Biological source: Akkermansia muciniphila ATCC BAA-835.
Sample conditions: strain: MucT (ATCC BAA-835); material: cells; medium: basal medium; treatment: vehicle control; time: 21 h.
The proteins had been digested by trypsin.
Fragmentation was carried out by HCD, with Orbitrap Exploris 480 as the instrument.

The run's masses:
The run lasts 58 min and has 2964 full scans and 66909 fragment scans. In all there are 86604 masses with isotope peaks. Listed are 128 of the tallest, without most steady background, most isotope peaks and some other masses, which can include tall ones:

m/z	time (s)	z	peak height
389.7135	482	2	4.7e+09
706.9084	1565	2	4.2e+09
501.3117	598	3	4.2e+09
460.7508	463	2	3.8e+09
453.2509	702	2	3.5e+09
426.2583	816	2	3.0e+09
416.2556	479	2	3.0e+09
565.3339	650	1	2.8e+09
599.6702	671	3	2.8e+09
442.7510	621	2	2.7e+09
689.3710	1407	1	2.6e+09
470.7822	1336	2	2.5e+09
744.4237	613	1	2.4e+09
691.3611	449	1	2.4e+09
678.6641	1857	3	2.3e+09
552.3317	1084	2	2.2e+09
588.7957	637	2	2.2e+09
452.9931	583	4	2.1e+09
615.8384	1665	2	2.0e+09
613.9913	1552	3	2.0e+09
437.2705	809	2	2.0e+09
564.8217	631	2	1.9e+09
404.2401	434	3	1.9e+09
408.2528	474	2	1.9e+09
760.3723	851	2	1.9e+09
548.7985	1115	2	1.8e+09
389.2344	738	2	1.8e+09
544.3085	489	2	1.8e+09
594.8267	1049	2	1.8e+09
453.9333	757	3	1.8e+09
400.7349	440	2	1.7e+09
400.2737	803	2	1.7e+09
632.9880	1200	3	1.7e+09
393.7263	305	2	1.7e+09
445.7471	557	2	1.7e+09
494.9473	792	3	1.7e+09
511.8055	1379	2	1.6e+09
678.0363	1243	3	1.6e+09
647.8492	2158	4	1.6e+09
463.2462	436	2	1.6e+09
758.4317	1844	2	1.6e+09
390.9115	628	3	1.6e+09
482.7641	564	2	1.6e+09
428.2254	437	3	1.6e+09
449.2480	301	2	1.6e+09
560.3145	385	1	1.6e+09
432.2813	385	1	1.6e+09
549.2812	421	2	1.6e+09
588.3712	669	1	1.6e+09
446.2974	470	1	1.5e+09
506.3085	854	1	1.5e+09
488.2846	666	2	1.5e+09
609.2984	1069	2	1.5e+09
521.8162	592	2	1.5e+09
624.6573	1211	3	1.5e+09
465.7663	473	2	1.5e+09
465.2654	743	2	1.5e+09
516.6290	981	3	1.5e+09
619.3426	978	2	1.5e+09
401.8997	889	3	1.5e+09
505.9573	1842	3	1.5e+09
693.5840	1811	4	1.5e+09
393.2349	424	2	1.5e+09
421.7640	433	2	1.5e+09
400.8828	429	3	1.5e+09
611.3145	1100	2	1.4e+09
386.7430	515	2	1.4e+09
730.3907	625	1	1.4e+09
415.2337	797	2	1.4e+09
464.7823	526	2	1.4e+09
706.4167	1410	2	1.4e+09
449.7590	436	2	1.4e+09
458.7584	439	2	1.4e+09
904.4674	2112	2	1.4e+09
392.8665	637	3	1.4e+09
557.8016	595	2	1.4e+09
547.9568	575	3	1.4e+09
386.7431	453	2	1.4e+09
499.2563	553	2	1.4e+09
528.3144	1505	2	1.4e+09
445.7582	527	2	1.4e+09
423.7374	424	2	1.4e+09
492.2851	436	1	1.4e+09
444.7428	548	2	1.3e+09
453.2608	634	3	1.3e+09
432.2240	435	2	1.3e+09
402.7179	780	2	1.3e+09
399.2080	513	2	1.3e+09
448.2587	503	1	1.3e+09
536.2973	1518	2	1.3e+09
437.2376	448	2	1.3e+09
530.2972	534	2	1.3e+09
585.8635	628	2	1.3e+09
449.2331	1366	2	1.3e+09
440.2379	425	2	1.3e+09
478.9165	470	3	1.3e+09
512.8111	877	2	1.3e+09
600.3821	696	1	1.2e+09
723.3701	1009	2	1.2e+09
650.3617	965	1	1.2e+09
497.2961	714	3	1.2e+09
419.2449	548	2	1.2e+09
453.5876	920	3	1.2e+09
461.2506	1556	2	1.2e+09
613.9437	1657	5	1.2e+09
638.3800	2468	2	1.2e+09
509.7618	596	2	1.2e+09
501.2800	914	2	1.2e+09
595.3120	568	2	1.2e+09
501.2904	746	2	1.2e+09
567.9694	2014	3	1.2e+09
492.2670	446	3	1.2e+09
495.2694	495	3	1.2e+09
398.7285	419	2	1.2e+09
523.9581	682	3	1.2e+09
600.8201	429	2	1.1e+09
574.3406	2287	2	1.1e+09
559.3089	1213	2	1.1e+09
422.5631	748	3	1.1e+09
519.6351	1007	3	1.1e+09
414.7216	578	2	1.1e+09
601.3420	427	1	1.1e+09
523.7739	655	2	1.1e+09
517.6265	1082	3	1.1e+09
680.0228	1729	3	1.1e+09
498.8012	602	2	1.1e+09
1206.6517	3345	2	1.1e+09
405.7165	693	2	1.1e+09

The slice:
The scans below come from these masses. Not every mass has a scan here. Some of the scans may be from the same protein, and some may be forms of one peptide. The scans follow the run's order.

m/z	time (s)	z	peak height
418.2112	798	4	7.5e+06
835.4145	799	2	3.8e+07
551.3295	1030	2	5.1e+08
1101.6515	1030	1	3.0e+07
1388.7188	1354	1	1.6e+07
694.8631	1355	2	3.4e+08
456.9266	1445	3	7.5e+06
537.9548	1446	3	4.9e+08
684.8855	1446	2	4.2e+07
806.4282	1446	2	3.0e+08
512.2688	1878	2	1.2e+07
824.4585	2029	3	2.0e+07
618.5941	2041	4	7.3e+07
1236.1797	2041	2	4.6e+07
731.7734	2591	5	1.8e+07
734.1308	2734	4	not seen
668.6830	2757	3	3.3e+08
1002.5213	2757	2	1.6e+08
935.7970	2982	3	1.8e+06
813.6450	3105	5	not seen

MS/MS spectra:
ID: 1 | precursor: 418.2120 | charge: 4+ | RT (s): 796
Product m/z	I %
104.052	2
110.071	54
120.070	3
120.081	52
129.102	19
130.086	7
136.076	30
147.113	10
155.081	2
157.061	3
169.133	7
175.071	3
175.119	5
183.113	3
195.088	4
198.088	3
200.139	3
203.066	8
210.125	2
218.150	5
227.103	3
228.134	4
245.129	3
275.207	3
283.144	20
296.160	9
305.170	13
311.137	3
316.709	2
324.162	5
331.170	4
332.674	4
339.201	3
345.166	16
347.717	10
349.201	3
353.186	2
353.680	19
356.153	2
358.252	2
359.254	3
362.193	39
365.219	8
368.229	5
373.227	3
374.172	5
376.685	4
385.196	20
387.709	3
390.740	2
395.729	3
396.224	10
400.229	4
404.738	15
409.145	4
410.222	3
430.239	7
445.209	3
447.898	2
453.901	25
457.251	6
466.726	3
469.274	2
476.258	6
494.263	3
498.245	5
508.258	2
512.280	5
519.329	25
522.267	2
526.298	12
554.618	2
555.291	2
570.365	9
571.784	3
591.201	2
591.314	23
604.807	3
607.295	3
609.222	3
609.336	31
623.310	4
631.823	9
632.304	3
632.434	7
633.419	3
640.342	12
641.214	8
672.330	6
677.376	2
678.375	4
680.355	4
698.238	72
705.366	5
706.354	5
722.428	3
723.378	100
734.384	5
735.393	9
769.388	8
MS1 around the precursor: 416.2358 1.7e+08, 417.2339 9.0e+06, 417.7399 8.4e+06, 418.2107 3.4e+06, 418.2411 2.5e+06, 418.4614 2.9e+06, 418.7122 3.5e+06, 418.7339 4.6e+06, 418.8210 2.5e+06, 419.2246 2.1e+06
Peak labels: 147.11 y1, 218.15 y2, 365.22 y3, 183.11 y3²⁺, 494.26 y4, 591.31 y5, 296.16 y5²⁺, 353.68 y6²⁺, 631.82 y11²⁺, 680.36 y12²⁺, 453.90 y12³⁺, 508.26 y13³⁺, 311.14 b2, 129.10 y1-H2O, 130.09 y1-NH3, 200.14 y2-H2O, 345.17 y6-NH3²⁺, 623.31 y11-NH3²⁺, 283.14 a2, 374.17 internal-PEF, 445.21 internal-PEFA, 120.08 Imm-F, 136.08 Imm-Y
Ranked matches:
1. FYPGEKKNDPEFAK, 0.99

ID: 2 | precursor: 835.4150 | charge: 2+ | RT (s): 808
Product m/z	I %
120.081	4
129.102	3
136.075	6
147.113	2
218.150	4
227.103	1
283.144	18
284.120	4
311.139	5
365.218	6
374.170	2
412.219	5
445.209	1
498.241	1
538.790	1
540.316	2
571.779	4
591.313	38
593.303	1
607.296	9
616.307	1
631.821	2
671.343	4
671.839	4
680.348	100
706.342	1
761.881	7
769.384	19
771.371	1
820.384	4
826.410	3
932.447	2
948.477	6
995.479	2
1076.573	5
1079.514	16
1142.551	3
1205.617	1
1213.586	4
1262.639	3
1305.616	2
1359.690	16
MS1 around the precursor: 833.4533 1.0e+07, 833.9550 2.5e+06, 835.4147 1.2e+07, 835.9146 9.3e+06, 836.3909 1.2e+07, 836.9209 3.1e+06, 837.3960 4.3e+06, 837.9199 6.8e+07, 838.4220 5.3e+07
The same neutral mass as scan 1, in a different charge state and at about the same time. Shared peaks include scan 1's b2, y1, y2, y3, y5, y11²⁺ and y12²⁺.
Peak labels: 147.11 y1, 218.15 y2, 365.22 y3, 591.31 y5, 706.34 y6, 820.38 y7, 948.48 y8, 1076.57 y9, 538.79 y9²⁺, 1205.62 y10, 1262.64 y11, 631.82 y11²⁺, 1359.69 y12, 680.35 y12²⁺, 761.88 y13²⁺, 311.14 b2, 1079.51 b9, 1305.62 b11, 129.10 y1-H2O, 671.34 y12-H2O²⁺, 671.84 y12-NH3²⁺, 283.14 a2, 826.41 precursor-H2O²⁺, 227.10 internal-PE, 374.17 internal-PEF, 412.22 internal-PGEK, 445.21 internal-PEFA, 540.32 internal-PGEKK, 120.08 Imm-F, 136.08 Imm-Y
Ranked matches:
1. FYPGEKKNDPEFAK, 0.99

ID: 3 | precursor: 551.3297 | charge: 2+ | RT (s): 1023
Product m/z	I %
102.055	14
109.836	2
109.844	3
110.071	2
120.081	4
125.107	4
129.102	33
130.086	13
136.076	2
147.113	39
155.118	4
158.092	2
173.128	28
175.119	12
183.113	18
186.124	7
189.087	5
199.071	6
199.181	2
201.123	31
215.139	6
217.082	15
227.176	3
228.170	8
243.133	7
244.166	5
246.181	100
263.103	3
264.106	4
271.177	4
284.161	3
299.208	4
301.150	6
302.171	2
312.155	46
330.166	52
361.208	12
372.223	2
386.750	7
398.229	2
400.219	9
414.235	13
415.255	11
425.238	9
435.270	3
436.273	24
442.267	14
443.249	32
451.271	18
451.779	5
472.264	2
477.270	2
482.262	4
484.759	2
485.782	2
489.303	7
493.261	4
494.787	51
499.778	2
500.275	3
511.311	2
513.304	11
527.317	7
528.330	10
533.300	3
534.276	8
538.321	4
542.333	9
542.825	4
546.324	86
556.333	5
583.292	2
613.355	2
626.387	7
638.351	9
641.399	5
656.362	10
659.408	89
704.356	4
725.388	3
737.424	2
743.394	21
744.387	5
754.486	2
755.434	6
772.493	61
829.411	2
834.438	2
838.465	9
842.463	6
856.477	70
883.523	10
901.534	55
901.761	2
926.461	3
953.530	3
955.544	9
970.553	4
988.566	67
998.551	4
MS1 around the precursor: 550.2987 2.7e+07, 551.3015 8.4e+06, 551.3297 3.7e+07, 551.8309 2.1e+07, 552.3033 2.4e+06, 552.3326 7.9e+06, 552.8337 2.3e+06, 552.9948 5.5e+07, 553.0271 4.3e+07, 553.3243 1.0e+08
Peak labels: 147.11 y1, 246.18 y2, 361.21 y3, 489.30 y4, 546.32 y5, 659.41 y6, 772.49 y7, 386.75 y7²⁺, 901.53 y8, 451.27 y8²⁺, 988.57 y9, 494.79 y9²⁺, 201.12 b2, 330.17 b3, 443.25 b4, 556.33 b5, 613.36 b6, 856.48 b8, 955.54 b9, 129.10 y1-H2O, 130.09 y1-NH3, 228.17 y2-H2O, 641.40 y6-H2O, 754.49 y7-H2O, 883.52 y8-H2O, 442.27 y8-H2O²⁺, 970.55 y9-H2O, 485.78 y9-H2O²⁺, 183.11 b2-H2O, 312.16 b3-H2O, 425.24 b4-H2O, 538.32 b5-H2O, 838.47 b8-H2O, 173.13 a2, 302.17 a3, 415.26 a4, 186.12 internal-GK, 189.09 internal-SE-CO, 199.07 internal-SE-H2O, 199.18 internal-LL-CO, 215.14 internal-EL-CO, 217.08 internal-SE, 227.18 internal-LL, 243.13 internal-EL, 299.21 internal-LGK, 301.15 internal-GKD, 400.22 internal-GKDV, 414.24 internal-LGKD, 102.06 Imm-E
Ranked matches:
1. LSELLGKDVK, 0.99

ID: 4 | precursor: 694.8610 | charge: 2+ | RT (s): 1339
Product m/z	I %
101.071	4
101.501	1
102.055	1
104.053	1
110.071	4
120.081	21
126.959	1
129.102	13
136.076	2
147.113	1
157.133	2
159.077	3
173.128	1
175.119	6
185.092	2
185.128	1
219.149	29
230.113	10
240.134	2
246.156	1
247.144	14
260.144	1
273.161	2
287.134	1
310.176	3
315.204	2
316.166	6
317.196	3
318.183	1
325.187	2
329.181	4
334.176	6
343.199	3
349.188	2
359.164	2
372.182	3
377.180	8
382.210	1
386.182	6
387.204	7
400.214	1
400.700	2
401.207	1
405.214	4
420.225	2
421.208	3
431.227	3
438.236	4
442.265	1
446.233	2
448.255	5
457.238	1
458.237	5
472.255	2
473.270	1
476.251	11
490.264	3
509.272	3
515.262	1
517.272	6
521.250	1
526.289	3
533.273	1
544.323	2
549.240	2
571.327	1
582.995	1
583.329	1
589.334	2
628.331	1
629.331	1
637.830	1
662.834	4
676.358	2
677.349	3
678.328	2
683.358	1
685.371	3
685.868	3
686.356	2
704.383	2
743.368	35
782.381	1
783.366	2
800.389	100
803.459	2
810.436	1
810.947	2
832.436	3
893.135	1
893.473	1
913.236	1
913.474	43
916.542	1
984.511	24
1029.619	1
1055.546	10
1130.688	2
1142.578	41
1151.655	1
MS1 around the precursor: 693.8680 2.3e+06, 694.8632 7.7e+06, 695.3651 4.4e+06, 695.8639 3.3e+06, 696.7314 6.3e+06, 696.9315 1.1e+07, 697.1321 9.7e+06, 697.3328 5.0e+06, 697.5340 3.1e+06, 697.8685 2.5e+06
Peak labels: 175.12 y1, 246.16 y2, 317.20 y3, 446.23 y4, 517.27 y5, 743.37 y7, 800.39 y8, 400.70 y8²⁺, 913.47 y9, 457.24 y9²⁺, 984.51 y10, 1055.55 y11, 1142.58 y12, 247.14 b2, 334.18 b3, 405.21 b4, 476.25 b5, 589.33 b6, 782.38 y8-H2O, 783.37 y8-NH3, 316.17 b3-H2O, 387.20 b4-H2O, 458.24 b5-H2O, 571.33 b6-H2O, 219.15 a2, 448.26 a5, 686.36 precursor-NH3²⁺, 157.13 internal-AI-CO, 159.08 internal-SA, 185.13 internal-AI, 230.11 internal-SAA, 329.18 internal-VSAA, 343.20 internal-SAAI, 102.06 Imm-E, 120.08 Imm-F
Ranked matches:
1. FVSAAIGPEAEAAR, 0.99

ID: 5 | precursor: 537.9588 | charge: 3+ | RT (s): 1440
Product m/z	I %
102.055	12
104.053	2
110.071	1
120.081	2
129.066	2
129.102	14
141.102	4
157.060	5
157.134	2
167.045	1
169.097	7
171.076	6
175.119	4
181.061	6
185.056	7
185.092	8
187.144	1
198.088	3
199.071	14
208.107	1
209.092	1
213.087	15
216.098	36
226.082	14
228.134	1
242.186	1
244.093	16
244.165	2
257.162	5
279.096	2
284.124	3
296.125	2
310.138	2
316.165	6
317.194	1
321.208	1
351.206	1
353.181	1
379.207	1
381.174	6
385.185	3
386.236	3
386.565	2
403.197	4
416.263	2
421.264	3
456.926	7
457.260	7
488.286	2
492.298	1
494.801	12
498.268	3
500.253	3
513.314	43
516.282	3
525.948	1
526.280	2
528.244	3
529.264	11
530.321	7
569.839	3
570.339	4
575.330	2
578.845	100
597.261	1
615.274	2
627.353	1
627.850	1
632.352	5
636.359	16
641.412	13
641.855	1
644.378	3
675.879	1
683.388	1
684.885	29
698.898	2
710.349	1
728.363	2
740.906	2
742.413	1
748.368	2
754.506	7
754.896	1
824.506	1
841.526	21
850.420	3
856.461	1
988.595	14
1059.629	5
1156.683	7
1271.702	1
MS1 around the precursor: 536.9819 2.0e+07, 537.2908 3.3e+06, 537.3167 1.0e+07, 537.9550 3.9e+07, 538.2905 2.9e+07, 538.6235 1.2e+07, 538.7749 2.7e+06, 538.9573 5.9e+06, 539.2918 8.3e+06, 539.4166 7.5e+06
Peak labels: 175.12 y1, 317.19 y3, 416.26 y4, 513.31 y5, 257.16 y5²⁺, 641.41 y6, 321.21 y6²⁺, 841.53 y8, 421.26 y8²⁺, 988.60 y9, 494.80 y9²⁺, 1059.63 y10, 530.32 y10²⁺, 1156.68 y11, 578.85 y11²⁺, 1271.70 y12, 636.36 y12²⁺, 684.89 y13²⁺, 456.93 y13³⁺, 244.09 b2, 824.51 y8-NH3, 569.84 y11-H2O²⁺, 570.34 y11-NH3²⁺, 627.35 y12-H2O²⁺, 627.85 y12-NH3²⁺, 675.88 y13-H2O²⁺, 226.08 b2-H2O, 216.10 a2, 141.10 internal-PA-CO, 169.10 internal-PA, 185.09 internal-PD-CO, 213.09 internal-PD, 242.19 internal-LK, 284.12 internal-DPA, 310.14 internal-PDP, 316.17 internal-PAF, 381.17 internal-PDPA, 403.20 internal-PAFS, 516.28 internal-PAFSL, 528.24 internal-PDPAF, 615.27 internal-PDPAFS, 644.38 internal-PAFSLK, 102.06 Imm-E, 120.08 Imm-F, 457.26 y13³⁺+i
Ranked matches:
1. NEPDPAFSLKPVAAR, 0.90
Probably co-isolated: QPSMGPVFGR, charge 2, m/z 538.27; its peaks: 379.21 y3, 575.33 y5, 632.35 y6, 850.42 y8

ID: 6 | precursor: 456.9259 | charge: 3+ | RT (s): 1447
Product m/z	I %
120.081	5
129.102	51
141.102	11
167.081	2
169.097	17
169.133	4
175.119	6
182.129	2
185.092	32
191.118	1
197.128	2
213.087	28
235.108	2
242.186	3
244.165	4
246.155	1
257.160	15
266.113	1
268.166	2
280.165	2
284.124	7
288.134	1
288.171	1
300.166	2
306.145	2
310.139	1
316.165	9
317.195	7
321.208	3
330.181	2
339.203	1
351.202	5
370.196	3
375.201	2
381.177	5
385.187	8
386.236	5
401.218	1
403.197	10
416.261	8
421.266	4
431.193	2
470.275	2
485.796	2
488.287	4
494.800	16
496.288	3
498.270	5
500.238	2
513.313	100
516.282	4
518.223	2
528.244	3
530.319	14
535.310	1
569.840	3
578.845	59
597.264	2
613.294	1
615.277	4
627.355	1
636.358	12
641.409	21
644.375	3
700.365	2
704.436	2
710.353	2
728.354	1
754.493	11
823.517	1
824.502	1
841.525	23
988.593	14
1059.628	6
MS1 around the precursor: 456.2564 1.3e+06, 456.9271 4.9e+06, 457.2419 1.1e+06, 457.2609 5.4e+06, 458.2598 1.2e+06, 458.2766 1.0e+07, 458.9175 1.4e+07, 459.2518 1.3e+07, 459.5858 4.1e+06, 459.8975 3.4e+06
Against scan 5, this peptide measures about 243.10 Da lighter. The two peak together, so the shorter may have broken off the longer in the ion source. Shared peaks include that scan's y8, y8²⁺, y9, y9²⁺, y10, y10²⁺, y11²⁺ and y12²⁺.
Peak labels: 175.12 y1, 246.16 y2, 317.20 y3, 416.26 y4, 513.31 y5, 257.16 y5²⁺, 641.41 y6, 321.21 y6²⁺, 754.49 y7, 841.53 y8, 421.27 y8²⁺, 988.59 y9, 494.80 y9²⁺, 1059.63 y10, 530.32 y10²⁺, 578.85 y11²⁺, 636.36 y12²⁺, 213.09 b2, 310.14 b3, 381.18 b4, 528.24 b5, 615.28 b6, 728.35 b7, 300.17 y3-NH3, 496.29 y5-NH3, 823.52 y8-H2O, 824.50 y8-NH3, 485.80 y9-H2O²⁺, 569.84 y11-H2O²⁺, 627.36 y12-H2O²⁺, 597.26 b6-H2O, 710.35 b7-H2O, 185.09 a2, 700.37 a7, 141.10 internal-PA-CO, 169.10 internal-PA, 169.13 internal-PV-CO, 197.13 internal-PV, 235.11 internal-FS, 242.19 internal-LK, 268.17 internal-PVA, 284.12 internal-DPA, 288.13 internal-AFS-H2O, 306.15 internal-AFS, 316.17 internal-PAF, 339.20 internal-PVAA, 403.20 internal-PAFS, 431.19 internal-DPAF, 516.28 internal-PAFSL, 644.38 internal-PAFSLK, 120.08 Imm-F
Ranked matches:
1. PDPAFSLKPVAAR, 0.99

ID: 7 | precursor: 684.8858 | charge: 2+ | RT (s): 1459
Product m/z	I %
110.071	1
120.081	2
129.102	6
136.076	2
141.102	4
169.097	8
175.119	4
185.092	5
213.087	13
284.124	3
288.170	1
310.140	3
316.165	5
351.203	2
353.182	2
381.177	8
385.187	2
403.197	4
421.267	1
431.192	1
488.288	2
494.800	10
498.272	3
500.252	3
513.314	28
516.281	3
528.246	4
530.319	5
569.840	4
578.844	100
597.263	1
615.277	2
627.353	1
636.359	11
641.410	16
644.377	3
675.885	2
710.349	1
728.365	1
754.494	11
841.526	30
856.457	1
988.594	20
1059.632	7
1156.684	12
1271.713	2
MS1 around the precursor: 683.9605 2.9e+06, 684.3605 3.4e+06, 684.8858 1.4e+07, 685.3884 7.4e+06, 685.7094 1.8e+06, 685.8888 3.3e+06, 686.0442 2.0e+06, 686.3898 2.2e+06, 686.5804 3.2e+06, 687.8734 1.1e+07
Same neutral mass as scan 6, at another charge and at about the same time. Recurring here: that scan's y8, y8²⁺, y9, y9²⁺, y10, y10²⁺, y11²⁺ and y12²⁺.
Peak labels: 175.12 y1, 513.31 y5, 641.41 y6, 754.49 y7, 841.53 y8, 421.27 y8²⁺, 988.59 y9, 494.80 y9²⁺, 1059.63 y10, 530.32 y10²⁺, 1156.68 y11, 578.84 y11²⁺, 1271.71 y12, 636.36 y12²⁺, 213.09 b2, 310.14 b3, 381.18 b4, 528.25 b5, 615.28 b6, 728.37 b7, 856.46 b8, 569.84 y11-H2O²⁺, 627.35 y12-H2O²⁺, 597.26 b6-H2O, 710.35 b7-H2O, 185.09 a2, 353.18 a4, 500.25 a5, 675.89 precursor-H2O²⁺, 141.10 internal-PA-CO, 169.10 internal-PA, 284.12 internal-DPA, 316.17 internal-PAF, 403.20 internal-PAFS, 431.19 internal-DPAF, 516.28 internal-PAFSL, 644.38 internal-PAFSLK, 120.08 Imm-F
Ranked matches:
1. PDPAFSLKPVAAR, 0.99

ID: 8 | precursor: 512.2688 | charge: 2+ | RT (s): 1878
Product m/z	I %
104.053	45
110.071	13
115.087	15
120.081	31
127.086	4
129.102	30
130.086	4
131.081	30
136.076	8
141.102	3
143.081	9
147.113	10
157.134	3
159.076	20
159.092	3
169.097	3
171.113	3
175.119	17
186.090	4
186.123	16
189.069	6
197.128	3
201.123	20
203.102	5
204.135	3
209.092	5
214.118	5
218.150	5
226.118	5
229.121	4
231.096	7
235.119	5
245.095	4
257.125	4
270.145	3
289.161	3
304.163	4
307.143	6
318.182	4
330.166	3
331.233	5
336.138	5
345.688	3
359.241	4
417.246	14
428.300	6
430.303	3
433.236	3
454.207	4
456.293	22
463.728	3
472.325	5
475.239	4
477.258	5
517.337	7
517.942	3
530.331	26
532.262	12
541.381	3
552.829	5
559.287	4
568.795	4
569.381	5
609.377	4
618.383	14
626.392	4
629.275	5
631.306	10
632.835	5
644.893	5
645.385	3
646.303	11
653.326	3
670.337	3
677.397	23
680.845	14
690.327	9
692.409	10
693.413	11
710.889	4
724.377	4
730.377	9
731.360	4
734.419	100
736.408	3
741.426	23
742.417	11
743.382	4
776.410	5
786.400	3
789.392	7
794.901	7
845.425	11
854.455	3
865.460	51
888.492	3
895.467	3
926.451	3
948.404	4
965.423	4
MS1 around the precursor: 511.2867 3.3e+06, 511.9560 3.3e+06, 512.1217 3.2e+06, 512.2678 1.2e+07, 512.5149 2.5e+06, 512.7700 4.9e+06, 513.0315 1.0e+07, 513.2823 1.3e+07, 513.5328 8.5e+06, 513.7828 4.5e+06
Peak labels: 175.12 y1, 304.16 y2, 417.25 y3, 530.33 y4, 677.40 y5, 734.42 y6, 865.46 y7, 433.24 y7²⁺, 159.08 b2, 131.08 a2, 318.18 internal-GFL, 336.14 internal-MGF, 104.05 Imm-M, 120.08 Imm-F
Ranked matches:
1. SAMGFLIER, 0.99
Probably co-isolated: RVSLIGDFNGWNR, charge 3, m/z 511.93; its peaks: 289.16 y2, 456.29 b4, 475.24 y3, 532.26 y4, 569.38 b5, 646.30 y5, 741.43 b7, 888.49 b8, 965.42 y8

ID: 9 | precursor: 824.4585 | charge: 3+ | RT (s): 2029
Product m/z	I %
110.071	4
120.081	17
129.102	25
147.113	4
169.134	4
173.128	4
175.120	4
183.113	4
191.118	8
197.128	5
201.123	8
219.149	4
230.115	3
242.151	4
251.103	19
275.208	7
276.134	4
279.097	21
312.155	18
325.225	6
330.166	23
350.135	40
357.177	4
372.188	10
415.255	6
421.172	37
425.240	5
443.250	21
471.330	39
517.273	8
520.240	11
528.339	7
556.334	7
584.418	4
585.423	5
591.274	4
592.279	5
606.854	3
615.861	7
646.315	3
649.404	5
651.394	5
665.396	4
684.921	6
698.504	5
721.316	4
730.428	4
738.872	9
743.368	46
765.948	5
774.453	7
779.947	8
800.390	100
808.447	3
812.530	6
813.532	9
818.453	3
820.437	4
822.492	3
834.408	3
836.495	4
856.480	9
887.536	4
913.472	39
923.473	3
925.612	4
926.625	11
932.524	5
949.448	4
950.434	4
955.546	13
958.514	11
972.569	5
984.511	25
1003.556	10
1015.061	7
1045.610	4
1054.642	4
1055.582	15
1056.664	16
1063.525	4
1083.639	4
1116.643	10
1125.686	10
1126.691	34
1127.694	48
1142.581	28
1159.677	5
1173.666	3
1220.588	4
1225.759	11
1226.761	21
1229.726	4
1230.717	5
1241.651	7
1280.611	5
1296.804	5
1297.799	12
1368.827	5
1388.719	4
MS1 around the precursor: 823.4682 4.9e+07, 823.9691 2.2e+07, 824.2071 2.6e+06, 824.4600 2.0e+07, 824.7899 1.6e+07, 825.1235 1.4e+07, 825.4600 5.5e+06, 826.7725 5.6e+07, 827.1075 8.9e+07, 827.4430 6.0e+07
Against scan 4, the neutral mass is about 1082.65 Da heavier. Shared peaks include scan 4's y1, y5, y7, y8, y9, y10 and y12.
Peak labels: 175.12 y1, 517.27 y5, 646.32 y6, 743.37 y7, 372.19 y7²⁺, 800.39 y8, 913.47 y9, 984.51 y10, 1142.58 y12, 1241.65 y13, 1388.72 y14, 808.45 y16²⁺, 958.51 y19²⁺, 1015.06 y20²⁺, 201.12 b2, 330.17 b3, 443.25 b4, 556.33 b5, 856.48 b8, 955.55 b9, 1083.64 b10, 1230.72 b11, 615.86 b11²⁺, 665.40 b12²⁺, 779.95 b15²⁺, 836.50 b16²⁺, 183.11 b2-H2O, 312.16 b3-H2O, 425.24 b4-H2O, 606.85 b11-H2O²⁺, 173.13 a2, 415.26 a4, 528.34 a5, 818.45 precursor-H2O³⁺, 230.12 internal-SAA, 242.15 internal-AIG, 120.08 Imm-F
Ranked matches:
1. LSELLGKDVKFVSAAIGPEAEAAR, 0.99
Probably co-isolated: DYAAVAELDIIPVKK, charge 2, m/z 822.97; its peaks: 147.11 y1, 275.21 y2, 279.10 b2, 350.14 b3, 421.17 b4, 471.33 y4, 520.24 b5, 591.27 b6, 925.61 y8, 1125.69 y10

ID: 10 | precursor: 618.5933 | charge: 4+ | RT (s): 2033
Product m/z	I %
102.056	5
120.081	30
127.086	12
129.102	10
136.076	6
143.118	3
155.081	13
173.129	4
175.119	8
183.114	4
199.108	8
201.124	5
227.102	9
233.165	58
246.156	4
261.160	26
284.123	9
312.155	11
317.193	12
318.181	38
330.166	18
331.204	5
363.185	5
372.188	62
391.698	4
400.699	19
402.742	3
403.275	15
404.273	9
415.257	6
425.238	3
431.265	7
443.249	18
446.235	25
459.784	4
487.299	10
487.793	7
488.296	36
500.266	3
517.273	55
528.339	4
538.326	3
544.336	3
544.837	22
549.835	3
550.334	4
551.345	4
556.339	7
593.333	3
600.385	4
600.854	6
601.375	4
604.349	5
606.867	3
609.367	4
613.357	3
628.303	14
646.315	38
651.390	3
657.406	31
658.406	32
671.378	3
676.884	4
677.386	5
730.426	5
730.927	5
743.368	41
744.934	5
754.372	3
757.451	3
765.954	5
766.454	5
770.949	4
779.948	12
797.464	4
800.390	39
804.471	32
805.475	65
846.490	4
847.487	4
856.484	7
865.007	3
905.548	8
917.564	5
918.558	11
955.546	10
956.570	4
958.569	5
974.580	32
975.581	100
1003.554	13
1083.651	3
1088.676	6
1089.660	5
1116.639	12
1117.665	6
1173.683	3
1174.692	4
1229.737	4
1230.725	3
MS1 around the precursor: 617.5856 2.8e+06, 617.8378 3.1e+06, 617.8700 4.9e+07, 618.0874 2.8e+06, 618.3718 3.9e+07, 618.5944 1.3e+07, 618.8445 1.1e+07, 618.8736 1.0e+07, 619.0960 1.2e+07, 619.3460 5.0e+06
The same neutral mass as scan 9, in a different charge state and at about the same time. Recurring here: that scan's b11, b15²⁺, y1, y5, y6, y7, y7²⁺ and y8.
Peak labels: 175.12 y1, 246.16 y2, 317.19 y3, 446.24 y4, 517.27 y5, 646.32 y6, 743.37 y7, 372.19 y7²⁺, 800.39 y8, 400.70 y8²⁺, 201.12 b2, 330.17 b3, 443.25 b4, 556.34 b5, 613.36 b6, 856.48 b8, 955.55 b9, 1083.65 b10, 1230.73 b11, 779.95 b15²⁺, 865.01 b17²⁺, 628.30 y6-H2O, 363.19 y7-H2O²⁺, 391.70 y8-H2O²⁺, 183.11 b2-H2O, 312.16 b3-H2O, 425.24 b4-H2O, 538.33 b5-H2O, 770.95 b15-H2O²⁺, 173.13 a2, 415.26 a4, 528.34 a5, 284.12 internal-GPE, 102.06 Imm-E, 120.08 Imm-F
Ranked matches:
1. LSELLGKDVKFVSAAIGPEAEAAR, 0.99
Probably co-isolated: FLGLFGIRPSK, charge 2, m/z 617.87; its peaks: 261.16 b2, 318.18 b3, 431.27 b4, 487.30 y4, 600.39 y5, 657.41 y6, 804.47 y7, 974.58 y9

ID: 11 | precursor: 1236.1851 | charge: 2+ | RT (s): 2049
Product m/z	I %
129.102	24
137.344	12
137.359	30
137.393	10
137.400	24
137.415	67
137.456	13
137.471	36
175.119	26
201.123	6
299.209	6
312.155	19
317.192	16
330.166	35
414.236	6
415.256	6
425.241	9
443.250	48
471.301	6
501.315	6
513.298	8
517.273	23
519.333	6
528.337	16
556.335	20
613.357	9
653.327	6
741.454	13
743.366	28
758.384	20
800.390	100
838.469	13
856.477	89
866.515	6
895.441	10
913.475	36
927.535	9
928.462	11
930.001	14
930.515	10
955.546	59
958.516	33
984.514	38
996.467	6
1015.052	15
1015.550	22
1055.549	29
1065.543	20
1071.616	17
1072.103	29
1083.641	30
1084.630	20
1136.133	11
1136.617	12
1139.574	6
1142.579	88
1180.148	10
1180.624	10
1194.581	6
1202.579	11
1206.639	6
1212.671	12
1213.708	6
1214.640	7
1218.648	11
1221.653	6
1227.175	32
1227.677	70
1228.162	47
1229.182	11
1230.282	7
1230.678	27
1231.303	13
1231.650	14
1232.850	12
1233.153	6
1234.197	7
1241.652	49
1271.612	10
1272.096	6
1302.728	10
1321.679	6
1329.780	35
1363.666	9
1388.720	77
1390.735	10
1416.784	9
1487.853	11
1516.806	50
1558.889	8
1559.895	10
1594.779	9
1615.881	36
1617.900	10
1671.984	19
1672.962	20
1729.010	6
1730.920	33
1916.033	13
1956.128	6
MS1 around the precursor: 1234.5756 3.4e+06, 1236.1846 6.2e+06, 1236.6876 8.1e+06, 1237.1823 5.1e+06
Same neutral mass as scan 9, at another charge and at about the same time. Recurring here: that scan's y8, y9, y10, y12, y13, y14, y19²⁺ and y20²⁺.
Peak labels: 175.12 y1, 317.19 y3, 517.27 y5, 743.37 y7, 800.39 y8, 913.48 y9, 984.51 y10, 1055.55 y11, 1142.58 y12, 1241.65 y13, 1388.72 y14, 1516.81 y15, 1615.88 y16, 1730.92 y17, 930.00 y18²⁺, 1916.03 y19, 958.52 y19²⁺, 1015.05 y20²⁺, 1136.13 y22²⁺, 201.12 b2, 330.17 b3, 443.25 b4, 556.34 b5, 613.36 b6, 741.45 b7, 856.48 b8, 955.55 b9, 1083.64 b10, 1329.78 b12, 1487.85 b14, 1558.89 b15, 1671.98 b16, 1729.01 b17, 312.16 b3-H2O, 425.24 b4-H2O, 838.47 b8-H2O, 415.26 a4, 528.34 a5, 1227.18 precursor-H2O²⁺, 1227.68 precursor-NH3²⁺, 299.21 internal-LGK, 414.24 internal-LGKD, 1015.55 y20²⁺+i, 1559.90 b15+i
Ranked matches:
1. LSELLGKDVKFVSAAIGPEAEAAR, 0.99

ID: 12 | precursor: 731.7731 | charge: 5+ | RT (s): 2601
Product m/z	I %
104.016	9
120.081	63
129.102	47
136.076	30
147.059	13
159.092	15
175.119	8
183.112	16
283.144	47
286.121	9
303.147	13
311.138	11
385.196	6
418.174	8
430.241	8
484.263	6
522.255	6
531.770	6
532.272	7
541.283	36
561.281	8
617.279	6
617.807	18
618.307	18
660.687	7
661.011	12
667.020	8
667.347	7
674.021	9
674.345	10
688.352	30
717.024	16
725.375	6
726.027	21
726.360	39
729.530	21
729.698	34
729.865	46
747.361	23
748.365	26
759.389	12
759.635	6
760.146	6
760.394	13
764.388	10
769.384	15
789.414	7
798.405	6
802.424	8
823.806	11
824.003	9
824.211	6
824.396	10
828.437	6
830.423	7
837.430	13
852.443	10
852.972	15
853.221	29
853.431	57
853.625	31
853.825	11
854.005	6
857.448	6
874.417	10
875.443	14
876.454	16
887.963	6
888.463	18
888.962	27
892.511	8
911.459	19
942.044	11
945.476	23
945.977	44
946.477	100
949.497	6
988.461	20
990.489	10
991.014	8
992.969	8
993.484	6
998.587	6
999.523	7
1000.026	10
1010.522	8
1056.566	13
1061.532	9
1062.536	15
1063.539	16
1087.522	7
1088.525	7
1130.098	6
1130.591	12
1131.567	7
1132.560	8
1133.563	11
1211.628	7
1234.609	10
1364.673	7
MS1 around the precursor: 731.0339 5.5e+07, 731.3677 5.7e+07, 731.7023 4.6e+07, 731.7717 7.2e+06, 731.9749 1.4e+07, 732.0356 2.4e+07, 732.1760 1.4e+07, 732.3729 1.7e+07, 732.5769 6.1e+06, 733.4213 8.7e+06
Peak labels: 175.12 y1, 484.26 y4, 541.28 y5, 688.35 y6, 759.39 y7, 874.42 y8, 988.46 y9, 1087.52 y10, 617.81 y11²⁺, 674.35 y12²⁺, 311.14 b2, 946.48 b8-H2O, 283.14 a2, 120.08 Imm-F, 136.08 Imm-Y, 618.31 y11²⁺+i, 1088.53 y10+i
Ranked matches:
1. FYPGEKKNDPEFAKSLLGNATLFVNDAFGTAHR, 0.90

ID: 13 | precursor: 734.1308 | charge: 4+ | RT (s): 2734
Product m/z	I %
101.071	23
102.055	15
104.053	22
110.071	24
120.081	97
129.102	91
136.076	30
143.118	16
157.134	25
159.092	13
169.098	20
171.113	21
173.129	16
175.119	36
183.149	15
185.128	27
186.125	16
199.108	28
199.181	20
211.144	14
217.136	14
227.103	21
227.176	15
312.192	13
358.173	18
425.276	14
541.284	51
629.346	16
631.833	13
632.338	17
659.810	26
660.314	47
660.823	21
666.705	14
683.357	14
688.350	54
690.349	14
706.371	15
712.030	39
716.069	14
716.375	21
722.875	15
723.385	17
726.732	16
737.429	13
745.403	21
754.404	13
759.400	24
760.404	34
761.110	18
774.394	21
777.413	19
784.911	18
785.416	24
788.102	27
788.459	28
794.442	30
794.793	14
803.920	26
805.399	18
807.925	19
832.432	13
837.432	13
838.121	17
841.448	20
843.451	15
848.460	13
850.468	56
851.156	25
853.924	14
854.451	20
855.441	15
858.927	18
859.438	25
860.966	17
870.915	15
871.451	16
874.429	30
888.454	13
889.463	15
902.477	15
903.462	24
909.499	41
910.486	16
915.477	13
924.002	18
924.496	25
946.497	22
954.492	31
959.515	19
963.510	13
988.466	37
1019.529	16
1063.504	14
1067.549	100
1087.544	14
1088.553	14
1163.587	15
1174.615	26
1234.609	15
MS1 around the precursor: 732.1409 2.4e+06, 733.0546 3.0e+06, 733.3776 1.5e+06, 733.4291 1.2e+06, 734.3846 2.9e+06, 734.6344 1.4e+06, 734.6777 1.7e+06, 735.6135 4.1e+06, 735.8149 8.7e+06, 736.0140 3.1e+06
Compared with scan 12, this peptide measures about 721.34 Da lighter. Recurring here: scan 12's y1, y5, y6, y7, y8, y9 and y10.
Peak labels: 175.12 y1, 541.28 y5, 688.35 y6, 759.40 y7, 874.43 y8, 988.47 y9, 1087.54 y10, 1234.61 y11, 760.40 y14²⁺, 902.48 y17²⁺, 859.44 y24³⁺, 358.17 b3, 850.47 b16²⁺, 924.00 b17²⁺, 716.38 y13-NH3²⁺, 784.91 b15-H2O²⁺, 785.42 b15-NH3²⁺, 841.45 b16-H2O²⁺, 915.48 b17-NH3²⁺, 102.06 Imm-E, 110.07 Imm-H, 120.08 Imm-F, 924.50 b17²⁺+i, 1088.55 y10+i
Ranked matches:
1. KNDPEFAKSLLGNATLFVNDAFGTAHR, 0.90

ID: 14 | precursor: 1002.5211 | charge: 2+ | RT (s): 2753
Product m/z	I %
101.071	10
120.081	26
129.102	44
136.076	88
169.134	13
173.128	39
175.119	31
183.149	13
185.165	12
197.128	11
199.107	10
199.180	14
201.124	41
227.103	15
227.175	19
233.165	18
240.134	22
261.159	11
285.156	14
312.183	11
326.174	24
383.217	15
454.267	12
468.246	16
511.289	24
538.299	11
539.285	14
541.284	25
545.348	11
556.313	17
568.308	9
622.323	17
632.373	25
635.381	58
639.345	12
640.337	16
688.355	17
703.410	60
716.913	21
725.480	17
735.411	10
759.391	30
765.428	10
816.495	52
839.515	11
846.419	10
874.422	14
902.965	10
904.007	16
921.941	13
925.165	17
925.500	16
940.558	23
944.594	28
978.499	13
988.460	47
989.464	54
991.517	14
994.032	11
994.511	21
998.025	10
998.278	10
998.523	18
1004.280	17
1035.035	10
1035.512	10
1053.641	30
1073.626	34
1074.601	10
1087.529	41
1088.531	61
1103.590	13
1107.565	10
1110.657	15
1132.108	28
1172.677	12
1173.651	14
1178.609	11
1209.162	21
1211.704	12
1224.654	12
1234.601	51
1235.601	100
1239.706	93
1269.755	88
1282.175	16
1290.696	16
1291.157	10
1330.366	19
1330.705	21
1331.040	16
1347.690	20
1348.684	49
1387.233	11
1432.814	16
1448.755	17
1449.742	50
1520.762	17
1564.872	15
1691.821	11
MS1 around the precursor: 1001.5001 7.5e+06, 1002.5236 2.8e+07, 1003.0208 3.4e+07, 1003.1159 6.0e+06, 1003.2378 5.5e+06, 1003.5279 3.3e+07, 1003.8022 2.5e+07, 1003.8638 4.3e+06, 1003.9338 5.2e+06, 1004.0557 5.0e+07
Against scan 13, the neutral mass is about 929.47 Da lighter. The peaks in common include scan 13's y1, y5, y6, y7, y8, y9, y10 and y11.
Peak labels: 175.12 y1, 312.18 y2, 383.22 y3, 541.28 y5, 688.36 y6, 759.39 y7, 874.42 y8, 988.46 y9, 1087.53 y10, 1234.60 y11, 1347.69 y12, 1448.76 y13, 201.12 b2, 556.31 b6, 1520.76 b15, 468.25 b5-NH3, 538.30 b6-H2O, 539.29 b6-NH3, 639.35 b7-H2O, 640.34 b7-NH3, 173.13 a2, 285.16 internal-LGN, 120.08 Imm-F, 989.46 y9+i
Ranked matches:
1. SLLGNATLFVNDAFGTAHR, 0.99

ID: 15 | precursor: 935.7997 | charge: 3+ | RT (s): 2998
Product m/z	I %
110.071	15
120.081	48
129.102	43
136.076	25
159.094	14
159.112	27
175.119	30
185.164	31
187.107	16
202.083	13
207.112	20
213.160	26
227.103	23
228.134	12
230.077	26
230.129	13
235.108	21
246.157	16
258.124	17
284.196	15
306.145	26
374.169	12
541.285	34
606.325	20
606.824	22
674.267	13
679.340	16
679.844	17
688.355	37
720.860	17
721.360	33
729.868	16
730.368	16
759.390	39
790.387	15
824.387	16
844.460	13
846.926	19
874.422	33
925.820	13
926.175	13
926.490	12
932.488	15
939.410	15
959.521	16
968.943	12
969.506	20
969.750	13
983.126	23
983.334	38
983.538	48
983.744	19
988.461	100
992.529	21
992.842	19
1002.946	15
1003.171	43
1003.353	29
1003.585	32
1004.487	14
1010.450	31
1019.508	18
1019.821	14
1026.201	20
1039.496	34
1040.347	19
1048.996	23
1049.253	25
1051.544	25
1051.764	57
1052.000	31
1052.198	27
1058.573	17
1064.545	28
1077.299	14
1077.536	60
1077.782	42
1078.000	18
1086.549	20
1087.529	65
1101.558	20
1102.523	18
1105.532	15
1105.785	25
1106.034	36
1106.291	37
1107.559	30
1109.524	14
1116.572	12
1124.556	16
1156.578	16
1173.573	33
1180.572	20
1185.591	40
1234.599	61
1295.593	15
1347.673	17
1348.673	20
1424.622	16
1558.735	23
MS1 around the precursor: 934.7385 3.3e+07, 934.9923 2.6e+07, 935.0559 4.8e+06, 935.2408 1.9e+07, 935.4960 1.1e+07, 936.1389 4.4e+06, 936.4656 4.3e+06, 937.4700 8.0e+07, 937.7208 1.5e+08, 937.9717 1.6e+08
Relative to scan 13, this peptide measures about 128.12 Da lighter. Recurring here: that scan's y1, y5, y6, y7, y8, y9, y10 and y11.
Peak labels: 175.12 y1, 541.29 y5, 688.36 y6, 759.39 y7, 874.42 y8, 988.46 y9, 1087.53 y10, 1234.60 y11, 1347.67 y12, 230.08 b2, 679.34 b13²⁺, 729.87 b14²⁺, 720.86 b14-H2O²⁺, 1124.56 b21-NH3²⁺, 202.08 a2, 284.20 internal-LLG, 306.15 internal-FGT, 374.17 internal-PEF, 110.07 Imm-H, 120.08 Imm-F, 679.84 b13²⁺+i, 730.37 b14²⁺+i, 1348.67 y12+i
Ranked matches:
1. NDPEFAKSLLGNATLFVNDAFGTAHR, 0.90

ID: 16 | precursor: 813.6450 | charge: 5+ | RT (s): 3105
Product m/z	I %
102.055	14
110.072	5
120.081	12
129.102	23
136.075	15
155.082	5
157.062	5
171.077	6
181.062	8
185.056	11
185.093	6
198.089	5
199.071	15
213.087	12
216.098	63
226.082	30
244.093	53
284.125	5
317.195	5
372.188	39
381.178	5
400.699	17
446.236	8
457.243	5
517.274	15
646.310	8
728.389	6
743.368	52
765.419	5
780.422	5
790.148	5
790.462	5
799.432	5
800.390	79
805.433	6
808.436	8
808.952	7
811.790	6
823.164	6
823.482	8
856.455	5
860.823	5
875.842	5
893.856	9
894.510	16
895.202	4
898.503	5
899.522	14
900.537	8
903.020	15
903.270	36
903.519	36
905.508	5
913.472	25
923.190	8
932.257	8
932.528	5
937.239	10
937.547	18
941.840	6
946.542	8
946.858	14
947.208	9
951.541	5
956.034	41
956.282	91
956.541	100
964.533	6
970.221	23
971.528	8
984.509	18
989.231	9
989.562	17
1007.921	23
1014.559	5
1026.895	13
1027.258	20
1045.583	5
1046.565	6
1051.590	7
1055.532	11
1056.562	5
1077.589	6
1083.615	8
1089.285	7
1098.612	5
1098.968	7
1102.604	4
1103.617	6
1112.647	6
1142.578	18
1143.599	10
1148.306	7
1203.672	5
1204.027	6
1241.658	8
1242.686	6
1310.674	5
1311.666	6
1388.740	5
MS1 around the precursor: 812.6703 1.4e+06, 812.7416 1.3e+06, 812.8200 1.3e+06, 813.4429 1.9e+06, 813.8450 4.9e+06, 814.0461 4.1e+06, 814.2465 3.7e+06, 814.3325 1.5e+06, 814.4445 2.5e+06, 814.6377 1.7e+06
Compared with scan 11, this peptide measures about 1592.83 Da heavier. The peaks in common include scan 11's y7, y8, y9, y10, y11, y12, y13 and y14.
Peak labels: 317.20 y3, 446.24 y4, 517.27 y5, 646.31 y6, 743.37 y7, 372.19 y7²⁺, 800.39 y8, 400.70 y8²⁺, 913.47 y9, 457.24 y9²⁺, 984.51 y10, 1055.53 y11, 1142.58 y12, 1241.66 y13, 1388.74 y14, 808.44 y16²⁺, 989.23 y29³⁺, 1098.61 y32³⁺, 1203.67 y35³⁺, 244.09 b2, 1103.62 b21²⁺, 941.84 b26³⁺, 799.43 y16-H2O²⁺, 226.08 b2-H2O, 216.10 a2, 284.13 internal-DPA, 381.18 internal-PDPA, 102.06 Imm-E, 120.08 Imm-F, 989.56 y29³⁺+i
Ranked matches:
1. NEPDPAFSLKPVAARLSELLGKDVKFVSAAIGPEAEAAR, 0.90

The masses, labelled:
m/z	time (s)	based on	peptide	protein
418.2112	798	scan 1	FYPGEKKNDPEFAK	pgk
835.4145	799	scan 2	FYPGEKKNDPEFAK	pgk
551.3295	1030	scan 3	LSELLGKDVK	pgk
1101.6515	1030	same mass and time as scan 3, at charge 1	LSELLGKDVK	pgk
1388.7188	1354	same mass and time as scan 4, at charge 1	FVSAAIGPEAEAAR	pgk
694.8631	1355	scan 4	FVSAAIGPEAEAAR	pgk
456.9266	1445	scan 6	PDPAFSLKPVAAR	pgk
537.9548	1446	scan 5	NEPDPAFSLKPVAAR	pgk
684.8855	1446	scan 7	PDPAFSLKPVAAR	pgk
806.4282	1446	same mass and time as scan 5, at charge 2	NEPDPAFSLKPVAAR	pgk
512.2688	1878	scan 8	SAMGFLIER	pgk
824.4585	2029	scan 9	LSELLGKDVKFVSAAIGPEAEAAR	pgk
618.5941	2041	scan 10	LSELLGKDVKFVSAAIGPEAEAAR	pgk
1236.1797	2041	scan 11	LSELLGKDVKFVSAAIGPEAEAAR	pgk
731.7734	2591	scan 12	FYPGEKKNDPEFAKSLLGNATLFVNDAFGTAHR	pgk
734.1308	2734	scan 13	KNDPEFAKSLLGNATLFVNDAFGTAHR	pgk
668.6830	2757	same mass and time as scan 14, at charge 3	SLLGNATLFVNDAFGTAHR	pgk
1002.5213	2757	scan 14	SLLGNATLFVNDAFGTAHR	pgk
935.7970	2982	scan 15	NDPEFAKSLLGNATLFVNDAFGTAHR	pgk
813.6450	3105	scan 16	NEPDPAFSLKPVAARLSELLGKDVKFVSAAIGPEAEAAR	pgk

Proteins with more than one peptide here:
- Scans 1, 2, 3, 4, 5, 6, 7, 8, 9, 10, 11, 12, 13, 14, 15 and 16: 12 peptides of Phosphoglycerate kinase (pgk, B2UKW8). These scans cover residues 65-103, 119-151 and 166-174 of its 403 residues.